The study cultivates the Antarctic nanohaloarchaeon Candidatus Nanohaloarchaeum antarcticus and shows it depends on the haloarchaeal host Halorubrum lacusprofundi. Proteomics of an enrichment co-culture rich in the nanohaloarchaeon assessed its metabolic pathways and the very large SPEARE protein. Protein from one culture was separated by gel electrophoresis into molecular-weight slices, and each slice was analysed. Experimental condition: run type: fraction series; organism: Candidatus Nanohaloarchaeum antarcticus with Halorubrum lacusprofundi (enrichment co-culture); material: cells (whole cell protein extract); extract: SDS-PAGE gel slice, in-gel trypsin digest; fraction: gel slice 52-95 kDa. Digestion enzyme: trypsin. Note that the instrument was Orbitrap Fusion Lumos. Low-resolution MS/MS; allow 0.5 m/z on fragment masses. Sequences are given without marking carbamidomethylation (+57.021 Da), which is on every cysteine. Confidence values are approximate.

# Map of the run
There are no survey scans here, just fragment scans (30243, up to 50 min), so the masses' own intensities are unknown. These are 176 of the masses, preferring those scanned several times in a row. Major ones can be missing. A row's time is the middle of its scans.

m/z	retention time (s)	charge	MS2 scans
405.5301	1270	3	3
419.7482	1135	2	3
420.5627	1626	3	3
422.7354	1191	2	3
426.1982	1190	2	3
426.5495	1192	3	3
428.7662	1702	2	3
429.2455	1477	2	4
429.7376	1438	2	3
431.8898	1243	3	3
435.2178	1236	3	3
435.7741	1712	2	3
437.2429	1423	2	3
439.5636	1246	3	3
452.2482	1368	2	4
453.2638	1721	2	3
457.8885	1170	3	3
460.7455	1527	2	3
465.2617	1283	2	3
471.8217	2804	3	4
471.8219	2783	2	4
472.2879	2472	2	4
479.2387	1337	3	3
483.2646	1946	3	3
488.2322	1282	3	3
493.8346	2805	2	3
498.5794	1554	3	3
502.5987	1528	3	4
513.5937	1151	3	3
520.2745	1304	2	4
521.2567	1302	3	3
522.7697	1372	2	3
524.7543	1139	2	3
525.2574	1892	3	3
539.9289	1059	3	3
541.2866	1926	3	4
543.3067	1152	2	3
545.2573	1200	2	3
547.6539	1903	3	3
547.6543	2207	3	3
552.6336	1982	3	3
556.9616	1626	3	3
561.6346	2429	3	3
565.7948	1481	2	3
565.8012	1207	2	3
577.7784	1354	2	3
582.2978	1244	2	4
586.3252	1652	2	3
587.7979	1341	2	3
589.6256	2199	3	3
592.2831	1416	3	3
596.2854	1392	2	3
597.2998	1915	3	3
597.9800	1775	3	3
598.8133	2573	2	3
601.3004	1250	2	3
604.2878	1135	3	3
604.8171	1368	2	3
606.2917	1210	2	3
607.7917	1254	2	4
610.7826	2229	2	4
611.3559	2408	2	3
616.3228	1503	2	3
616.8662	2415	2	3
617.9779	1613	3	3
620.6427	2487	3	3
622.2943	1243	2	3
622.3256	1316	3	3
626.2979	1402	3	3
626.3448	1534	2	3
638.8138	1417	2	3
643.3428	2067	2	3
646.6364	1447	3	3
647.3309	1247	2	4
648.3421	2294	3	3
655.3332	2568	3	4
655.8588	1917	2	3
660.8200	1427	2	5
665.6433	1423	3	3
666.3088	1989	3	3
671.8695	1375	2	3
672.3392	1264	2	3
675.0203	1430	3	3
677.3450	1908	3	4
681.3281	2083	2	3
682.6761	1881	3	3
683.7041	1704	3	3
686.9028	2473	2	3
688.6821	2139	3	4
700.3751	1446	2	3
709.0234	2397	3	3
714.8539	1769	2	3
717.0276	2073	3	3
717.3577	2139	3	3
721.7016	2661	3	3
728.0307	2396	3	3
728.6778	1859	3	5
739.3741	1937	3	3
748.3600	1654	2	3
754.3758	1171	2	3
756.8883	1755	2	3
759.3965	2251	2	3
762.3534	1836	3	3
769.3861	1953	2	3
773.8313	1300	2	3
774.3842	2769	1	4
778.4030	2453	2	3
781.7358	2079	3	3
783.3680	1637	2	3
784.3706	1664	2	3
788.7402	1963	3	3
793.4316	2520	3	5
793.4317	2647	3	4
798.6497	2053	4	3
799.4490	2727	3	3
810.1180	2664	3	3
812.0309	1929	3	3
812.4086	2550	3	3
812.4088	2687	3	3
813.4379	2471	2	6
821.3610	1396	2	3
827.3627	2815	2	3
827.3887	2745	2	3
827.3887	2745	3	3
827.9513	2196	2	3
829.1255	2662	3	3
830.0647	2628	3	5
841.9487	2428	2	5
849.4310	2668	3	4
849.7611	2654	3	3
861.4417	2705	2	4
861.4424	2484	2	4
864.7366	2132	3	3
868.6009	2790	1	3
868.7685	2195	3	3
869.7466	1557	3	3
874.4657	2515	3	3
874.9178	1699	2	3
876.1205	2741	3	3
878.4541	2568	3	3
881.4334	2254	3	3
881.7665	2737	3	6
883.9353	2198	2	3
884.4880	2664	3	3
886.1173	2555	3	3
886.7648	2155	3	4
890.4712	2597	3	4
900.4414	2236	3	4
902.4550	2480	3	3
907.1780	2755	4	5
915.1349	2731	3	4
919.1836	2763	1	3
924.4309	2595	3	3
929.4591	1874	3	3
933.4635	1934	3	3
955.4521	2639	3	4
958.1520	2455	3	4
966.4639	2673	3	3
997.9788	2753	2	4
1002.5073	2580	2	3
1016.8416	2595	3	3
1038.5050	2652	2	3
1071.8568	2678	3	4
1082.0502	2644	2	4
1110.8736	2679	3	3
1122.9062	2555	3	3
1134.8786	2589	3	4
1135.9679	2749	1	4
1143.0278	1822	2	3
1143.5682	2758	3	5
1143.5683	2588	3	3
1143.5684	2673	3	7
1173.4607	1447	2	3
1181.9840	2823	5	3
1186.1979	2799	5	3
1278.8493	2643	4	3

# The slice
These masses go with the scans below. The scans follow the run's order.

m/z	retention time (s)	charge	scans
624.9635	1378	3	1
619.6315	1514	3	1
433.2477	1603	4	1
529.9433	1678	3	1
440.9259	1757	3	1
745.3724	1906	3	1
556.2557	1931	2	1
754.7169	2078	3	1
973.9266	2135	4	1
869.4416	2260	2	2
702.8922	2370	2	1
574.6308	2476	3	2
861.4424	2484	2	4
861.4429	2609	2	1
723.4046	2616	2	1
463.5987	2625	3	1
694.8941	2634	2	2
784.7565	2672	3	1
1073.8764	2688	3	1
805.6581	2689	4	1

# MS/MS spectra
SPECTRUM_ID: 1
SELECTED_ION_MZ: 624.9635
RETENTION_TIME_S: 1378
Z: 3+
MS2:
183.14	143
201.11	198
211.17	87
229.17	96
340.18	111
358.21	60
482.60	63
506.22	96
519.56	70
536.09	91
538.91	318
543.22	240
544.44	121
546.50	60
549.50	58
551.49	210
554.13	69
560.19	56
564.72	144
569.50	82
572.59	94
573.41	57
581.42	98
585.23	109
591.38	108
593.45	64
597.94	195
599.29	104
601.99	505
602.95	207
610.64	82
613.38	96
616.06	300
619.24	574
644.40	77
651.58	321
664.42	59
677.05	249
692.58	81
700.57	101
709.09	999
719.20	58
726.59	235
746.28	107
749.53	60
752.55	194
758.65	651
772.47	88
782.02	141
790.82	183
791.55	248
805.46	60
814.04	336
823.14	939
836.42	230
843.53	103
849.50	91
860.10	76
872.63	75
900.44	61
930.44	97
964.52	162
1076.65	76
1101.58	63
Assignments:
  201.11 a2
  211.17 b2-H2O
  229.17 b2
  340.18 b3-H2O
  358.21 b3
  482.60 y8^2
  506.22 y13^3
  519.56 b9^2
  538.91 b10-H2O^2
  551.49 y9^2
  554.13 b5-H2O
  601.99 y10^2
  619.24 p-H2O^3
  651.58 y11^2
  664.42 y5
  709.09 y12^2
  749.53 y13-H2O^2
  758.65 y13^2
  772.47 b7
  791.55 b14-H2O^2
  814.04 y14-H2O^2
  823.14 y14^2
  836.42 y7
  872.63 y15^2
  964.52 y8
  1076.65 b10-H2O
  1101.58 y9
Call: EVEVDVTHKGDEM[Oxidation]NVR
Confidence: 0.99

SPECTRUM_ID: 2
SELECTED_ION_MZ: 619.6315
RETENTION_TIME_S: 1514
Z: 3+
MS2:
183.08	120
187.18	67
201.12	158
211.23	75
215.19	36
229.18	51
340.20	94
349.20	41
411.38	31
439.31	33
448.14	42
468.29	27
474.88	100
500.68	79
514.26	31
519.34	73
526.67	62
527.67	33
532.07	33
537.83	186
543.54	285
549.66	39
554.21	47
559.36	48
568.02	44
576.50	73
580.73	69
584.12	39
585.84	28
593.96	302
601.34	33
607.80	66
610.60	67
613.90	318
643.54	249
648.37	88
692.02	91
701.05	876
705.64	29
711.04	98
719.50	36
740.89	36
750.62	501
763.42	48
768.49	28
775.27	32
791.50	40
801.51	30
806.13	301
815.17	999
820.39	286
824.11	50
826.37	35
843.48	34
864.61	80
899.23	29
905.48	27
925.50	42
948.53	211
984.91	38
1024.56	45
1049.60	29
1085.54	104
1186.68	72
Against scan 1, this peptide measures about 16.00 Da lighter. Shared peaks include scan 1's b2. Shifted by that mass, divided by the ion's charge: that scan's y5 to 648.37, y7 to 820.39, y8 to 948.53, y8^2 to 474.88, y9 to 1085.54.
Assignments:
  201.12 a2
  211.23 b2-H2O
  229.18 b2
  340.20 b3-H2O
  439.31 b4-H2O
  474.88 y8^2
  537.83 y14-H2O^3
  543.54 y9^2
  593.96 y10^2
  613.90 p-H2O^3
  643.54 y11^2
  648.37 y5
  692.02 y12-H2O^2
  701.05 y12^2
  750.62 y13^2
  763.42 y6
  806.13 y14-H2O^2
  815.17 y14^2
  820.39 y7
  864.61 y15^2
  948.53 y8
  1085.54 y9
  1186.68 y10
Call: EVEVDVTHKGDEMNVR
Confidence: 0.99

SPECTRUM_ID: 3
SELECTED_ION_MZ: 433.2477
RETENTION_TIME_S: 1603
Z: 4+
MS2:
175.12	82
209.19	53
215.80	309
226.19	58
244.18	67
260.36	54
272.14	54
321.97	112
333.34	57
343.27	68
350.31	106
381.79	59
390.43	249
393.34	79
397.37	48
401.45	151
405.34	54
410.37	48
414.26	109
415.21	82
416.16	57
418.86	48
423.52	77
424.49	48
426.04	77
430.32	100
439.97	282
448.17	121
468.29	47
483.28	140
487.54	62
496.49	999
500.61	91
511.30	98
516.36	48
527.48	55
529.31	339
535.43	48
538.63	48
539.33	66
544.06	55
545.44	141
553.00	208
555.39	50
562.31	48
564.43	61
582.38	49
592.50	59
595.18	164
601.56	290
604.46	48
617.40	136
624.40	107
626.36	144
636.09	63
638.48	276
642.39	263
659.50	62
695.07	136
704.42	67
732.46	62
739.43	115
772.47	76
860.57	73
Assignments:
  175.12 y1
  215.80 y3^2
  226.19 b2-H2O
  244.18 b2
  321.97 y5^2
  343.27 b3
  390.43 y6^2
  401.45 y10^3
  414.26 b4
  430.32 y3
  439.97 y7^2
  496.49 y8^2
  511.30 b5-H2O
  529.31 b5
  545.44 y4
  553.00 y9^2
  601.56 y10^2
  624.40 y5-H2O
  626.36 b6
  642.39 y5
  739.43 b7
Call: DKVADPILVHPDVRR
Confidence: 0.99

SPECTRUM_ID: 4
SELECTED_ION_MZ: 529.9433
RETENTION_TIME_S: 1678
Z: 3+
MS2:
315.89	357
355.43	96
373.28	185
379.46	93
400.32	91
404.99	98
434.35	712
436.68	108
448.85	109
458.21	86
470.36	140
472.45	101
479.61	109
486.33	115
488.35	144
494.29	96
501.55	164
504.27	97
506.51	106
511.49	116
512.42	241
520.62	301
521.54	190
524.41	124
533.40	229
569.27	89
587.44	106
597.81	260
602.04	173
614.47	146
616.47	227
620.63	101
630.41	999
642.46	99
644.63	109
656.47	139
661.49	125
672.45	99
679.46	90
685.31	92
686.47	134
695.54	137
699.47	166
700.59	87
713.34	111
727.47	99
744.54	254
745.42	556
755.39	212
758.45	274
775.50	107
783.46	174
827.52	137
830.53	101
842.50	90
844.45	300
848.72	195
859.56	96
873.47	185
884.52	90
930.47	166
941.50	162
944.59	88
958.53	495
Assignments:
  315.89 y6^2
  373.28 b3 or b7^2
  434.35 y4
  488.35 b4
  533.40 y5
  630.41 y6
  744.54 y7
  745.42 b7
  844.45 b8
  958.53 b9
Call: MKLN[Deamidated]GAEVNPVTTGR
Confidence: 0.90

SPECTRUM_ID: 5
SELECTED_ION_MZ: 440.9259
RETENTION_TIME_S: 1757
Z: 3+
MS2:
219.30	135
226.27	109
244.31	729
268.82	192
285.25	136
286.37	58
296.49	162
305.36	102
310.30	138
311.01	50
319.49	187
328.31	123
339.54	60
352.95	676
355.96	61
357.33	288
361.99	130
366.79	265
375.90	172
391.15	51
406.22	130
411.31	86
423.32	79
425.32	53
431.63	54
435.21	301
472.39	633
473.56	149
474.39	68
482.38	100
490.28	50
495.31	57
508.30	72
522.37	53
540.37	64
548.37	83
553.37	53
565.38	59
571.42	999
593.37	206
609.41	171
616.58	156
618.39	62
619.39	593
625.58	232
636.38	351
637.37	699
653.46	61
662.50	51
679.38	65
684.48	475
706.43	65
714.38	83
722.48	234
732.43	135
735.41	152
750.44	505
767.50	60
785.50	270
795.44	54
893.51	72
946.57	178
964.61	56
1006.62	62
Assignments:
  226.27 y2-H2O
  244.31 y2
  268.82 b6^2
  285.25 b3
  310.30 b7-H2O^2
  319.49 b7^2
  357.33 y3
  366.79 b8-H2O^2
  375.90 b8^2
  425.32 b9^2
  435.21 p-H2O^3
  472.39 y4
  473.56 y4 iso1
  553.37 y5-H2O
  571.42 y5
  616.58 y12-H2O^2
  619.39 b7-H2O
  625.58 y12^2
  637.37 b7
  684.48 y6
  732.43 b8-H2O
  750.44 b8
  767.50 y7-H2O
  785.50 y7
  946.57 b10-H2O
  964.61 b10
Call: AGRPGPTLVDLPK
Confidence: 0.99

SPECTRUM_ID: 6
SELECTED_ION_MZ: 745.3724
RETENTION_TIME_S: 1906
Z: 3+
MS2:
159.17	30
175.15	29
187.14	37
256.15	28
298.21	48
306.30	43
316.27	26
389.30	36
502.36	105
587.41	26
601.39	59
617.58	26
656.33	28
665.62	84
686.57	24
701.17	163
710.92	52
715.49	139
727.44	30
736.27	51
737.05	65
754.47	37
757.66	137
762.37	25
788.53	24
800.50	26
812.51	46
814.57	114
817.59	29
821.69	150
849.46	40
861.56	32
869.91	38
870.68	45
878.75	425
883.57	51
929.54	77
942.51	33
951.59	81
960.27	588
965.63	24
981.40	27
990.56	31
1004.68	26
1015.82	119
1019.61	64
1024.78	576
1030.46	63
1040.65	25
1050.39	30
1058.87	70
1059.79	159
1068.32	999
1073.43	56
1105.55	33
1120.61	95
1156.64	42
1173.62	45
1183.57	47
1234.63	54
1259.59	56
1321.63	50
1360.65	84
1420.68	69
Assignments:
  159.17 a2
  175.15 y1
  187.14 b2
  298.21 b3-H2O
  316.27 b3
  389.30 y3
  502.36 y4
  587.41 y10^2
  601.39 y5
  665.62 y11^2
  701.17 y12^2
  710.92 b12^2
  715.49 y6
  757.66 y13^2
  812.51 y14-H2O^2
  814.57 y7
  821.69 y14^2
  878.75 y15^2
  929.54 y8
  960.27 y16^2
  1015.82 y17-H2O^2
  1024.78 y17^2
  1059.79 y18-NH3^2
  1068.32 y18^2
  1156.64 y10-NH3
  1173.62 y10
  1420.68 b12
Call: VSEYNQLARDEDVNVLVDR
Confidence: 0.99

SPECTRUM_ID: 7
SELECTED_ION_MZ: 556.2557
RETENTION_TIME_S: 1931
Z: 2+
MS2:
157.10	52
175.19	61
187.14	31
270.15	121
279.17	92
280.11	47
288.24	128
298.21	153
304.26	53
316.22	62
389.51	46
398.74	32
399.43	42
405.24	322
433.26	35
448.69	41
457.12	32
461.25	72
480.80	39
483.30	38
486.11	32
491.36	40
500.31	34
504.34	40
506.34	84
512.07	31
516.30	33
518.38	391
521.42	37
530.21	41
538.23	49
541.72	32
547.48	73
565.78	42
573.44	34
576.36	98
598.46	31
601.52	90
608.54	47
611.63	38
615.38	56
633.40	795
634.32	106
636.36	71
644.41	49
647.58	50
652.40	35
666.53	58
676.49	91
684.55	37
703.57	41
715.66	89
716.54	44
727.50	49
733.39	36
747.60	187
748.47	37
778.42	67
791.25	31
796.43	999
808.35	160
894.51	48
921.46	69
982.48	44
Assignments:
  175.19 y1
  288.24 a2
  298.21 b2-H2O
  304.26 y2
  316.22 b2
  398.74 y6^2
  405.24 y3
  461.25 b3-H2O
  500.31 y4-H2O
  518.38 y4
  576.36 b4-H2O
  615.38 y5-H2O
  633.40 y5
  634.32 y5 iso1
  778.42 y6-H2O
  796.43 y6
  808.35 b6
  982.48 y7
Call: EWYDLTER
Confidence: 0.99

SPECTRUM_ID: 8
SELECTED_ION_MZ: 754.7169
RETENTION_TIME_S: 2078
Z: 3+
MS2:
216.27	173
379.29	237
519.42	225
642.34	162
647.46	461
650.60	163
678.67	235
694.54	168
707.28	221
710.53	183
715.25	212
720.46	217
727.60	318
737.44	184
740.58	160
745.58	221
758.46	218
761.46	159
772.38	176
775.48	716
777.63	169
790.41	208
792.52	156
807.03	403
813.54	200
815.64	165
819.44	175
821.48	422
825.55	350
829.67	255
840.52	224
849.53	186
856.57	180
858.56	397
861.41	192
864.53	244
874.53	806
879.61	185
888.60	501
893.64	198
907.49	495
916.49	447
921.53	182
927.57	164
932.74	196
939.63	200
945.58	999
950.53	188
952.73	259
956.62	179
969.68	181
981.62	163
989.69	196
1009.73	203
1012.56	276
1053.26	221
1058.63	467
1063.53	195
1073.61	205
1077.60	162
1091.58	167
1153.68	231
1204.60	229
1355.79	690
Assignments:
  216.27 b2
  379.29 b3
  519.42 y5
  647.46 y6
  650.60 b13-H2O^2
  678.67 y13^2
  758.46 y7-NH3
  775.48 y7
  790.41 b8-H2O
  874.53 y8
  907.49 b9
  927.57 y9-H2O
  945.58 y9
  956.62 b19-H2O^2
  1058.63 y10
  1073.61 b11-H2O
  1091.58 b11
  1153.68 y11-H2O
  1204.60 b12
  1355.79 y13
Call: SQYVEGSGVPSLIAVQQDATGR
Confidence: 0.99

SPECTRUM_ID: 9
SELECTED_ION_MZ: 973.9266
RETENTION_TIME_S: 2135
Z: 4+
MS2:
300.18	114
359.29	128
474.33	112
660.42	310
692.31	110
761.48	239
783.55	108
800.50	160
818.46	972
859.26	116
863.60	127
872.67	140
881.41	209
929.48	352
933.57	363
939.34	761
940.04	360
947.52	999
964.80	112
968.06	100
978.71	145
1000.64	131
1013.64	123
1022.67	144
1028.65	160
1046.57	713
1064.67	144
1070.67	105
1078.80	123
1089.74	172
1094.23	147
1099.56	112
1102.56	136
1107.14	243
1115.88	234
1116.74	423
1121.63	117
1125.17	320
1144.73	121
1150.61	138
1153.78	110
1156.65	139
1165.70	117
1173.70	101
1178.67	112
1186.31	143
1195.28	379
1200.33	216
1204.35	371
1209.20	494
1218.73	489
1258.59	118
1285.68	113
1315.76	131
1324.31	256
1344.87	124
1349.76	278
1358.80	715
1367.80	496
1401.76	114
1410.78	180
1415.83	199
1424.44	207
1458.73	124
Assignments:
  359.29 y3
  474.33 y4
  660.42 y6
  692.31 b7
  761.48 y7
  800.50 y8-H2O
  818.46 y8
  929.48 y9-H2O
  947.52 y9
  1028.65 y10-H2O
  1046.57 y10
  1078.80 b29^3
  1125.17 b20^2
  1144.73 y30^3
  1150.61 b11
  1209.20 b21-H2O^2
  1324.31 b23^2
  1358.80 b24-H2O^2
  1367.80 b24^2
  1424.44 b25^2
  1458.73 y14
Call: EGAFGDDPFVDHRCPECGTTWPDSIVEGTGEDAIR
Confidence: 0.90

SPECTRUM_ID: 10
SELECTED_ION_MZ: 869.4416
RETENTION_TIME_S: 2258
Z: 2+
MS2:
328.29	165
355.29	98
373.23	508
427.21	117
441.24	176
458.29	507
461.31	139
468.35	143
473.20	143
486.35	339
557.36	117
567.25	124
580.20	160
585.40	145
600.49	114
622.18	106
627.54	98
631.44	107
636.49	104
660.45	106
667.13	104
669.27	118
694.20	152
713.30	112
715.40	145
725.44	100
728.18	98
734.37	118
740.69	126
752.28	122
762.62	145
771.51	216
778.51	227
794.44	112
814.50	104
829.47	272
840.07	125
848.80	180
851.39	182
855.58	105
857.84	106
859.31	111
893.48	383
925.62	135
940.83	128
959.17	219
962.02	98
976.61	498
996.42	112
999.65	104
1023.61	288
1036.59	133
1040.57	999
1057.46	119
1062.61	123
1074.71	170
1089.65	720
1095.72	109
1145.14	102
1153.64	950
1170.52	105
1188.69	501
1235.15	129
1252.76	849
Assignments:
  355.29 b4-H2O
  373.23 b4
  458.29 a5
  461.31 y4
  468.35 b5-H2O
  486.35 b5
  557.36 a6
  585.40 b6
  631.44 y6
  778.51 y7
  893.48 y8
  1023.61 y9-NH3
  1040.57 y9
  1089.65 b10-H2O
  1153.64 y10
  1252.76 y11
Call: AGEDIVIFDM[Oxidation]GLNLSK
Confidence: 0.99

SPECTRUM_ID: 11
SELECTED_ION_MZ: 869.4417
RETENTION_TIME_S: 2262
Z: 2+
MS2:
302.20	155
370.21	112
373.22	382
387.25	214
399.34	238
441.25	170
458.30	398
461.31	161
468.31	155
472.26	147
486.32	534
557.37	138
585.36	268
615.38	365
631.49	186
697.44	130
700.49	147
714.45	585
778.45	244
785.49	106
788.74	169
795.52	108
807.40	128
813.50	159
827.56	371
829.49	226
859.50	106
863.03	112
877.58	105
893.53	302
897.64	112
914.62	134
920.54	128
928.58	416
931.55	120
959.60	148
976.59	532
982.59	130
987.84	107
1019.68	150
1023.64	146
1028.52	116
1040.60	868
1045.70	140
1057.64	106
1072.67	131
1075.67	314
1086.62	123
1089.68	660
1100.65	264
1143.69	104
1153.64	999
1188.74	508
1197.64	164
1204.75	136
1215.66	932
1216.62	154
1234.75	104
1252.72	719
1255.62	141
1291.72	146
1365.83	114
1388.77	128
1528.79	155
Same precursor as scan 10 and at about the same time. Recurring here: scan 10's b6, y4, y6, y7, y8, y9, y10 and y11.
Assignments:
  373.22 b4
  458.30 a5
  461.31 y4
  468.31 b5-H2O
  486.32 b5
  557.37 a6 or y5-NH3
  585.36 b6
  631.49 y6
  778.45 y7
  827.56 b8-H2O
  893.53 y8
  1040.60 y9
  1153.64 y10
  1234.75 y11-H2O
  1252.72 y11
  1365.83 y12
Call: AGEDIVIFDM[Oxidation]GLNLSK
Confidence: 0.99

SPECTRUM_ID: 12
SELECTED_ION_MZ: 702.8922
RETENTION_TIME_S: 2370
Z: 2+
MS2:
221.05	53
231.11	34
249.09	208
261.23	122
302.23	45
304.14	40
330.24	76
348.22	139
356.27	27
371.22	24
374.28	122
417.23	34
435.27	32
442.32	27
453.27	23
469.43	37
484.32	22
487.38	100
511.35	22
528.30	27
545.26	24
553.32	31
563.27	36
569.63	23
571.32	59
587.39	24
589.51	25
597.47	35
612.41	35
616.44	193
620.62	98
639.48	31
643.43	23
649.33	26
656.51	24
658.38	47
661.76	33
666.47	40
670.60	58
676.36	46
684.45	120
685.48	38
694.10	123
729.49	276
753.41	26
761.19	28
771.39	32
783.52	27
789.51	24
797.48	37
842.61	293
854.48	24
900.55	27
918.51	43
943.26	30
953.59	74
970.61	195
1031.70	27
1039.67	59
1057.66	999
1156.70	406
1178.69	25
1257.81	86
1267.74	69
Assignments:
  221.05 a2
  231.11 b2-H2O
  249.09 b2
  261.23 y3
  330.24 b3-H2O
  348.22 b3
  374.28 y4
  417.23 b4-H2O
  435.27 b4
  469.43 y5-H2O
  487.38 y5
  545.26 b5-H2O
  563.27 b5
  616.44 y6
  620.62 y12-H2O^2
  658.38 b6-H2O
  676.36 b6
  694.10 p-H2O^2
  729.49 y7
  771.39 b7-H2O
  789.51 b7
  842.61 y8
  900.55 b8-H2O
  918.51 b8
  953.59 y9-NH3
  970.61 y9
  1031.70 b9
  1039.67 y10-H2O
  1057.66 y10
  1156.70 y11
  1257.81 y12
Call: M[Oxidation]TVSQIIELIGGK
Confidence: 0.99

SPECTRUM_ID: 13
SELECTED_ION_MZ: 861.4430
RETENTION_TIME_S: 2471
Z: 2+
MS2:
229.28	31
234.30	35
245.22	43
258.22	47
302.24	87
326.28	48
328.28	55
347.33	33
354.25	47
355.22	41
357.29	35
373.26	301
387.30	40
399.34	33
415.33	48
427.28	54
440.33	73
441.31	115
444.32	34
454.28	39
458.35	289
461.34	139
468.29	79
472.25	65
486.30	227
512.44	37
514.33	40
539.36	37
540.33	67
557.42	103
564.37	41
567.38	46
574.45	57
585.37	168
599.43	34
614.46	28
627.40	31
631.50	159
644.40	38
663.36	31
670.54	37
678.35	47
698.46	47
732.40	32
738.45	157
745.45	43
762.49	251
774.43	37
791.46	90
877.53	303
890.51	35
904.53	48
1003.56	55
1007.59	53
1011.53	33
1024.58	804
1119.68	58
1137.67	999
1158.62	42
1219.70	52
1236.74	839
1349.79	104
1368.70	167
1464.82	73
Relative to scan 10, this peptide measures about 16.00 Da lighter. Recurring here: scan 10's b4, b5, b6, y4 and y6. Shifted by that mass: that scan's y7 to 762.49, y8 to 877.53, y9 to 1024.58, y10 to 1137.67, y11 to 1236.74.
Assignments:
  234.30 y2
  258.22 b3
  347.33 y3
  373.26 b4
  444.32 y4-NH3
  458.35 a5
  461.34 y4
  468.29 b5-H2O
  486.30 b5
  557.42 y5-NH3 or a6
  567.38 b6-H2O
  574.45 y5
  585.37 b6
  614.46 y6-NH3
  631.50 y6
  670.54 a7
  698.46 b7
  745.45 y7-NH3
  762.49 y7
  877.53 y8
  1007.59 y9-NH3
  1024.58 y9
  1119.68 y10-H2O
  1137.67 y10
  1219.70 y11-NH3
  1236.74 y11
  1349.79 y12
  1464.82 y13
Call: AGEDIVIFDMGLNLSK
Confidence: 0.99

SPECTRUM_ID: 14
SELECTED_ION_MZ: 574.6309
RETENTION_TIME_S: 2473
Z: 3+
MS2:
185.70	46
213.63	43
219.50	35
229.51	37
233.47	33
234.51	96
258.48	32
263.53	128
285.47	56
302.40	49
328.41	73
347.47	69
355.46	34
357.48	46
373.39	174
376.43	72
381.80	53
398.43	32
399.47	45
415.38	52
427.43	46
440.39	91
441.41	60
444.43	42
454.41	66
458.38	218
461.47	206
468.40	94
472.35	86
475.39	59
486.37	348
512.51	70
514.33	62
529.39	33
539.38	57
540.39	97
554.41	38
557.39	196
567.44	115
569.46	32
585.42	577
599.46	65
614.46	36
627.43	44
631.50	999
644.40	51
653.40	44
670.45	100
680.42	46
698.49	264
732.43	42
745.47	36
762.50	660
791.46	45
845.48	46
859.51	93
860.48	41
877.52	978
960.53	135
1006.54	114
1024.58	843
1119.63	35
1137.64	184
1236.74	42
The same neutral mass as scan 13, at another charge and at about the same time. The peaks in common include that scan's y3, y4, y6, y7, y8, y9, y10 and y11.
Assignments:
  347.47 y3
  373.39 b4
  381.80 y7^2
  444.43 y4-NH3
  458.38 a5
  461.47 y4
  468.40 b5-H2O
  486.37 b5
  557.39 a6 or y5-NH3
  567.44 b6-H2O
  569.46 y10^2
  585.42 b6
  614.46 y6-NH3
  631.50 y6
  670.45 a7
  680.42 b7-H2O
  698.49 b7
  762.50 y7
  845.48 b8
  859.51 y8-H2O
  860.48 y8-H2O iso1
  877.52 y8
  960.53 b9
  1024.58 y9
  1137.64 y10
  1236.74 y11
Call: AGEDIVIFDMGLNLSK
Confidence: 0.99

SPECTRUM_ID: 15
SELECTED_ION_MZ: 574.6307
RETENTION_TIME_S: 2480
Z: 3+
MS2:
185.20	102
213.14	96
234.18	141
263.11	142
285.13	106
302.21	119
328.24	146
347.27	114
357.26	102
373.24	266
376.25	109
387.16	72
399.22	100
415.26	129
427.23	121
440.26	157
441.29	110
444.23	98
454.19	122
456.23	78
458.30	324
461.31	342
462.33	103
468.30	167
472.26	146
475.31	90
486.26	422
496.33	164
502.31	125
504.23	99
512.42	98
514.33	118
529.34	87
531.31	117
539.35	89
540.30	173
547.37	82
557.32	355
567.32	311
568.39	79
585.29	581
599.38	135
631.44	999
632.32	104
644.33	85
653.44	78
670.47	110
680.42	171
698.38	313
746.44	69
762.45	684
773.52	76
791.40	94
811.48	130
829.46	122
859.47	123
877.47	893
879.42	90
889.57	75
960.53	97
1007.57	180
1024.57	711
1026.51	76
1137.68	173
Same precursor as scan 14 and at about the same time. The peaks in common include scan 14's b9, y3, y4, y6, y7, y8, y9 and y10.
Assignments:
  234.18 y2
  347.27 y3
  373.24 b4
  458.30 a5
  461.31 y4
  462.33 y4 iso1
  468.30 b5-H2O
  486.26 b5
  557.32 y5-NH3 or a6
  567.32 b6-H2O
  568.39 b6-H2O iso1
  585.29 b6
  631.44 y6
  632.32 y6 iso1
  680.42 b7-H2O
  698.38 b7
  762.45 y7
  859.47 y8-H2O
  877.47 y8
  960.53 b9
  1007.57 y9-NH3
  1024.57 y9
  1137.68 y10
Call: AGEDIVIFDMGLNLSK
Confidence: 0.99

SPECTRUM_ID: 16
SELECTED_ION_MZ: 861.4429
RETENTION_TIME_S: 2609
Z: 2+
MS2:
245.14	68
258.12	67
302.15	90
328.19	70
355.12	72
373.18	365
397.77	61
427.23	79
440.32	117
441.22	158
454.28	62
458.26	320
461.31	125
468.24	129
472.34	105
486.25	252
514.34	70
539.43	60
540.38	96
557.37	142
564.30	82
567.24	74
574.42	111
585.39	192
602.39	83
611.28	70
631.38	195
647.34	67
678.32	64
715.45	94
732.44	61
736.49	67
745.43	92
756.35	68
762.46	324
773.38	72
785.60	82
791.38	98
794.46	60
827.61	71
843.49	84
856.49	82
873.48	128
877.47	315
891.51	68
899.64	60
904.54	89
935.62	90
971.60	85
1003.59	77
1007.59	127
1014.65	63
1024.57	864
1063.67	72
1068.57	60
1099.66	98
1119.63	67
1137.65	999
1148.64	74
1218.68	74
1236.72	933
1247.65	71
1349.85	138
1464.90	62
The same precursor as scan 13, but 2 min later. The peaks in common include scan 13's y6, y7, y8, y9, y10, y11, y12 and y13.
Assignments:
  258.12 b3
  355.12 b4-H2O
  373.18 b4
  458.26 a5
  461.31 y4
  468.24 b5-H2O
  486.25 b5
  557.37 a6 or y5-NH3
  567.24 b6-H2O
  574.42 y5
  585.39 b6
  631.38 y6
  745.43 y7-NH3
  762.46 y7
  827.61 b8-H2O
  877.47 y8
  1007.59 y9-NH3
  1024.57 y9
  1119.63 y10-H2O
  1137.65 y10
  1148.64 b11
  1218.68 y11-H2O
  1236.72 y11
  1349.85 y12
  1464.90 y13
Call: AGEDIVIFDMGLNLSK
Confidence: 0.99

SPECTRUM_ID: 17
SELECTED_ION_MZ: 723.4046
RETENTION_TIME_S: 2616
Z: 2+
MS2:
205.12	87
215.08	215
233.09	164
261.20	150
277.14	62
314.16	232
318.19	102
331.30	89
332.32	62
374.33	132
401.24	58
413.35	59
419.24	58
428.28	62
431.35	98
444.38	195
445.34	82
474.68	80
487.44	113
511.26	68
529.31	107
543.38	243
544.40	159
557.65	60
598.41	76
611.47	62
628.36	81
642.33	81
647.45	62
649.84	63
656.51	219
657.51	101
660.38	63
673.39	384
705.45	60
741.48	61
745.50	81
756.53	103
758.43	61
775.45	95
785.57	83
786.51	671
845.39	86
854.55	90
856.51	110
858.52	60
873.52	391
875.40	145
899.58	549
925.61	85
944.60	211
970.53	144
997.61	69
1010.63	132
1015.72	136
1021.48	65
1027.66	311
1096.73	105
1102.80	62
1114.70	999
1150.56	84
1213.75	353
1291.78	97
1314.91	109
Assignments: none made
Call: not identified

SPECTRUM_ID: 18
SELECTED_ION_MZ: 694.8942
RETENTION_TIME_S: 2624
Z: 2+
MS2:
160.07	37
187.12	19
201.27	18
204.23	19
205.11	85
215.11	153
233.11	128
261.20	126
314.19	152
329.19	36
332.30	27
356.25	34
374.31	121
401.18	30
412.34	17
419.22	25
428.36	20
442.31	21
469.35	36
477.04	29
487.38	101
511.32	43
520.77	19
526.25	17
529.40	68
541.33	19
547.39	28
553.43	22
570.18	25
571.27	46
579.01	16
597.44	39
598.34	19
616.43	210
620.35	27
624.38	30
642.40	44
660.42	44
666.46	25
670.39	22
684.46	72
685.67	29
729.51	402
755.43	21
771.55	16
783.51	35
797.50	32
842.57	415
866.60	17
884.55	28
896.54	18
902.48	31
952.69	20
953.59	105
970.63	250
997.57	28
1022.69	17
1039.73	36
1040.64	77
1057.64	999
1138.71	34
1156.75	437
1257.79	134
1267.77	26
Against scan 12, the neutral mass is about 16.00 Da lighter. Recurring here: scan 12's y5, y6, y7, y8, y9, y10, y11 and y12. Shifted by that mass: scan 12's b2 to 233.11, b3 to 332.30, b4 to 419.22, b5 to 547.39, b6 to 660.42.
Assignments:
  204.23 y2
  205.11 a2
  215.11 b2-H2O
  233.11 b2
  261.20 y3
  314.19 b3-H2O
  332.30 b3
  374.31 y4
  401.18 b4-H2O
  419.22 b4
  469.35 y5-H2O
  487.38 y5
  547.39 b5
  616.43 y6
  642.40 b6-H2O
  660.42 b6
  729.51 y7
  755.43 b7-H2O
  842.57 y8
  884.55 b8-H2O
  902.48 b8
  952.69 y9-H2O
  953.59 y9-NH3
  970.63 y9
  997.57 b9-H2O
  1039.73 y10-H2O
  1040.64 y10-NH3
  1057.64 y10
  1138.71 y11-H2O
  1156.75 y11
  1257.79 y12
Call: MTVSQIIELIGGK
Confidence: 0.99

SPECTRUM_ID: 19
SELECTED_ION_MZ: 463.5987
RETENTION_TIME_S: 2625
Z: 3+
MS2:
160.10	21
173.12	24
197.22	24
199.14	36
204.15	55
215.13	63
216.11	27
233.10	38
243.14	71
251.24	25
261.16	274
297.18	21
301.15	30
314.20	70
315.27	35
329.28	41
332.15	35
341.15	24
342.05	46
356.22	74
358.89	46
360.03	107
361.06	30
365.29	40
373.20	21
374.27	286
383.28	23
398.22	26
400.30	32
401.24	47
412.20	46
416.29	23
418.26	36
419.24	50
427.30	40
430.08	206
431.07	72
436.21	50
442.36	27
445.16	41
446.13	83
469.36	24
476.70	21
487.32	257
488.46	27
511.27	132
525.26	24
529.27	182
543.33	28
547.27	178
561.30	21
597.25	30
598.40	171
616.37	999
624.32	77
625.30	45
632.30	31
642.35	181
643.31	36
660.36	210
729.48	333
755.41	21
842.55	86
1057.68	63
The same neutral mass as scan 18, at another charge and at about the same time. Recurring here: scan 18's y2, y3, y4, y5, y6, y7, y8 and y10.
Assignments:
  204.15 y2
  215.13 b2-H2O
  233.10 b2
  243.14 y3-H2O
  261.16 y3
  314.20 b3-H2O
  332.15 b3
  365.29 y7^2
  374.27 y4
  401.24 b4-H2O
  419.24 b4
  469.36 y5-H2O
  487.32 y5
  488.46 y5 iso1
  529.27 b5-H2O or y10^2
  547.27 b5
  598.40 y6-H2O
  616.37 y6
  642.35 b6-H2O
  660.36 b6
  729.48 y7
  755.41 b7-H2O
  842.55 y8
  1057.68 y10
Call: MTVSQIIELIGGK
Confidence: 0.99

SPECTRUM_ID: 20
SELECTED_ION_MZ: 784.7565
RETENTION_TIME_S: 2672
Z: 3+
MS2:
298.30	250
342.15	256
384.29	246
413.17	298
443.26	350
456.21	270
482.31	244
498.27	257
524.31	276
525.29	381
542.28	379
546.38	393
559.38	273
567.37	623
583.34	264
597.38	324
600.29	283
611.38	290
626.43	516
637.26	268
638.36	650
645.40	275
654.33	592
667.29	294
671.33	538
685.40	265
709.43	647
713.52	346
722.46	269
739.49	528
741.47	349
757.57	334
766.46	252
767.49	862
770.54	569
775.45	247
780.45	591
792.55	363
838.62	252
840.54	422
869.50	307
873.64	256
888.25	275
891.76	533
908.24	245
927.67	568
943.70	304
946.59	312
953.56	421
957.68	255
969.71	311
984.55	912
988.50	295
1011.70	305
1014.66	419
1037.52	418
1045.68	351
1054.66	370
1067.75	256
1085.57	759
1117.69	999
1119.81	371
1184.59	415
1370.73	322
Assignments:
  298.30 b3-H2O
  567.37 y4
  638.36 y5
  709.43 y6
  713.52 b8 or b16^2
  770.54 b9
  780.45 y7
  869.50 b10
  927.67 y8
  969.71 y20^2
  984.55 y9
  1085.57 y10
  1370.73 y13
Call: TTLVALGGGVIGDITGFAAATYQR
Confidence: 0.99

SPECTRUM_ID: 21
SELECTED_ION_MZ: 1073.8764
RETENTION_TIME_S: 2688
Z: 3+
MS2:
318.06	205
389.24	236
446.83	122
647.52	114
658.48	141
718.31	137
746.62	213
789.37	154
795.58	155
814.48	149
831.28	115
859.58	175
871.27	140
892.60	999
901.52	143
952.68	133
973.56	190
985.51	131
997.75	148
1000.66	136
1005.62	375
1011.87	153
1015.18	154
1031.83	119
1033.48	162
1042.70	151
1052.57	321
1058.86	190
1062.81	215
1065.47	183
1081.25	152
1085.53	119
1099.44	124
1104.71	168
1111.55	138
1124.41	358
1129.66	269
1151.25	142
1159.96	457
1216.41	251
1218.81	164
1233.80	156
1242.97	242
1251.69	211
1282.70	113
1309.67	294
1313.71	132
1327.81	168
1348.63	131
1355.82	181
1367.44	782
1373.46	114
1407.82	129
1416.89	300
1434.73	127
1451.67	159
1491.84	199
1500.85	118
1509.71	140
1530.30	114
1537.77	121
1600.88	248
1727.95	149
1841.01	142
Assignments:
  318.06 b3
  389.24 b4
  446.83 y8^2
  658.48 y6
  718.31 b7
  746.62 y14^2
  789.37 b8
  795.58 y7
  892.60 y8
  973.56 b10
  1005.62 y9
  1015.18 y19-H2O^2
  1058.86 b21^2
  1104.71 y10
  1124.41 y21^2
  1159.96 y22^2
  1216.41 y23^2
  1218.81 y11
  1251.69 y24^2
  1309.67 y25^2
  1434.73 y13
  1491.84 y14
  1509.71 y29^2
  1600.88 b16
Call: DSDAVDDALASLREAAQGSENVIPHIIDAVK
Confidence: 0.99

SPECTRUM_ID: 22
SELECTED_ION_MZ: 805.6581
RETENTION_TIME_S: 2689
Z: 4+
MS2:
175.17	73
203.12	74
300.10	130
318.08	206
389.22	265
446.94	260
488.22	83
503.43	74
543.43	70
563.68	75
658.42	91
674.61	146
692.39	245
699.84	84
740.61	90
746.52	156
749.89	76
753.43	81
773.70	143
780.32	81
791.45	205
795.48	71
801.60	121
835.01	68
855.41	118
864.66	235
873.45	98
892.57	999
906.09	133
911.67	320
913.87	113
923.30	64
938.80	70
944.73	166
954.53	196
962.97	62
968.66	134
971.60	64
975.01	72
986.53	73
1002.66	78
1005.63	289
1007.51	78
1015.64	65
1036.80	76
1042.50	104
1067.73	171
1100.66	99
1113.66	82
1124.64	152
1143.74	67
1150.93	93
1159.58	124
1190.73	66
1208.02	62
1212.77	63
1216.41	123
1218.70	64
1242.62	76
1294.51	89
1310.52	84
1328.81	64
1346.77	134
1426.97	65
The same neutral mass as scan 21, in a different charge state and at about the same time. Shared peaks include that scan's y7, y8, y8^2, y9, y11, y14^2, y22^2 and y23^2.
Assignments:
  175.17 a2
  203.12 b2
  300.10 b3-H2O or y3-NH3
  318.08 b3
  389.22 b4
  446.94 y8^2
  488.22 b5
  503.43 y9^2
  658.42 y6
  674.61 y12^2
  746.52 y14^2
  749.89 y21^3
  773.70 y22^3
  795.48 y7
  835.01 y24^3
  873.45 y25^3
  892.57 y8
  911.67 y26^3
  944.73 y27^3
  968.66 b28^3 or y28^3
  1005.63 y9
  1042.50 b11-H2O
  1159.58 y22^2
  1216.41 y23^2
  1218.70 y11
  1242.62 y24-H2O^2
Call: DSDAVDDALASLREAAQGSENVIPHIIDAVK
Confidence: 0.99

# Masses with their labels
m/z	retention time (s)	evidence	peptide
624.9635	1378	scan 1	EVEVDVTHKGDEM[Oxidation]NVR
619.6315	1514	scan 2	EVEVDVTHKGDEMNVR
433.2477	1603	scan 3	DKVADPILVHPDVRR
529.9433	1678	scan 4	MKLN[Deamidated]GAEVNPVTTGR
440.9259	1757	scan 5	AGRPGPTLVDLPK
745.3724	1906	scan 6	VSEYNQLARDEDVNVLVDR
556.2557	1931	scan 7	EWYDLTER
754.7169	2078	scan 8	SQYVEGSGVPSLIAVQQDATGR
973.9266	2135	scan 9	EGAFGDDPFVDHRCPECGTTWPDSIVEGTGEDAIR
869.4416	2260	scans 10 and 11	AGEDIVIFDM[Oxidation]GLNLSK
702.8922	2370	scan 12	M[Oxidation]TVSQIIELIGGK
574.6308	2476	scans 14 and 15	AGEDIVIFDMGLNLSK
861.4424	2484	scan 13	AGEDIVIFDMGLNLSK
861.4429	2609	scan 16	AGEDIVIFDMGLNLSK
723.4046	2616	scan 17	unassigned
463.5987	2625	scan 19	MTVSQIIELIGGK
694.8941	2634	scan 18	MTVSQIIELIGGK
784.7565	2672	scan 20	TTLVALGGGVIGDITGFAAATYQR
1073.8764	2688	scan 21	DSDAVDDALASLREAAQGSENVIPHIIDAVK
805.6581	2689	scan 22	DSDAVDDALASLREAAQGSENVIPHIIDAVK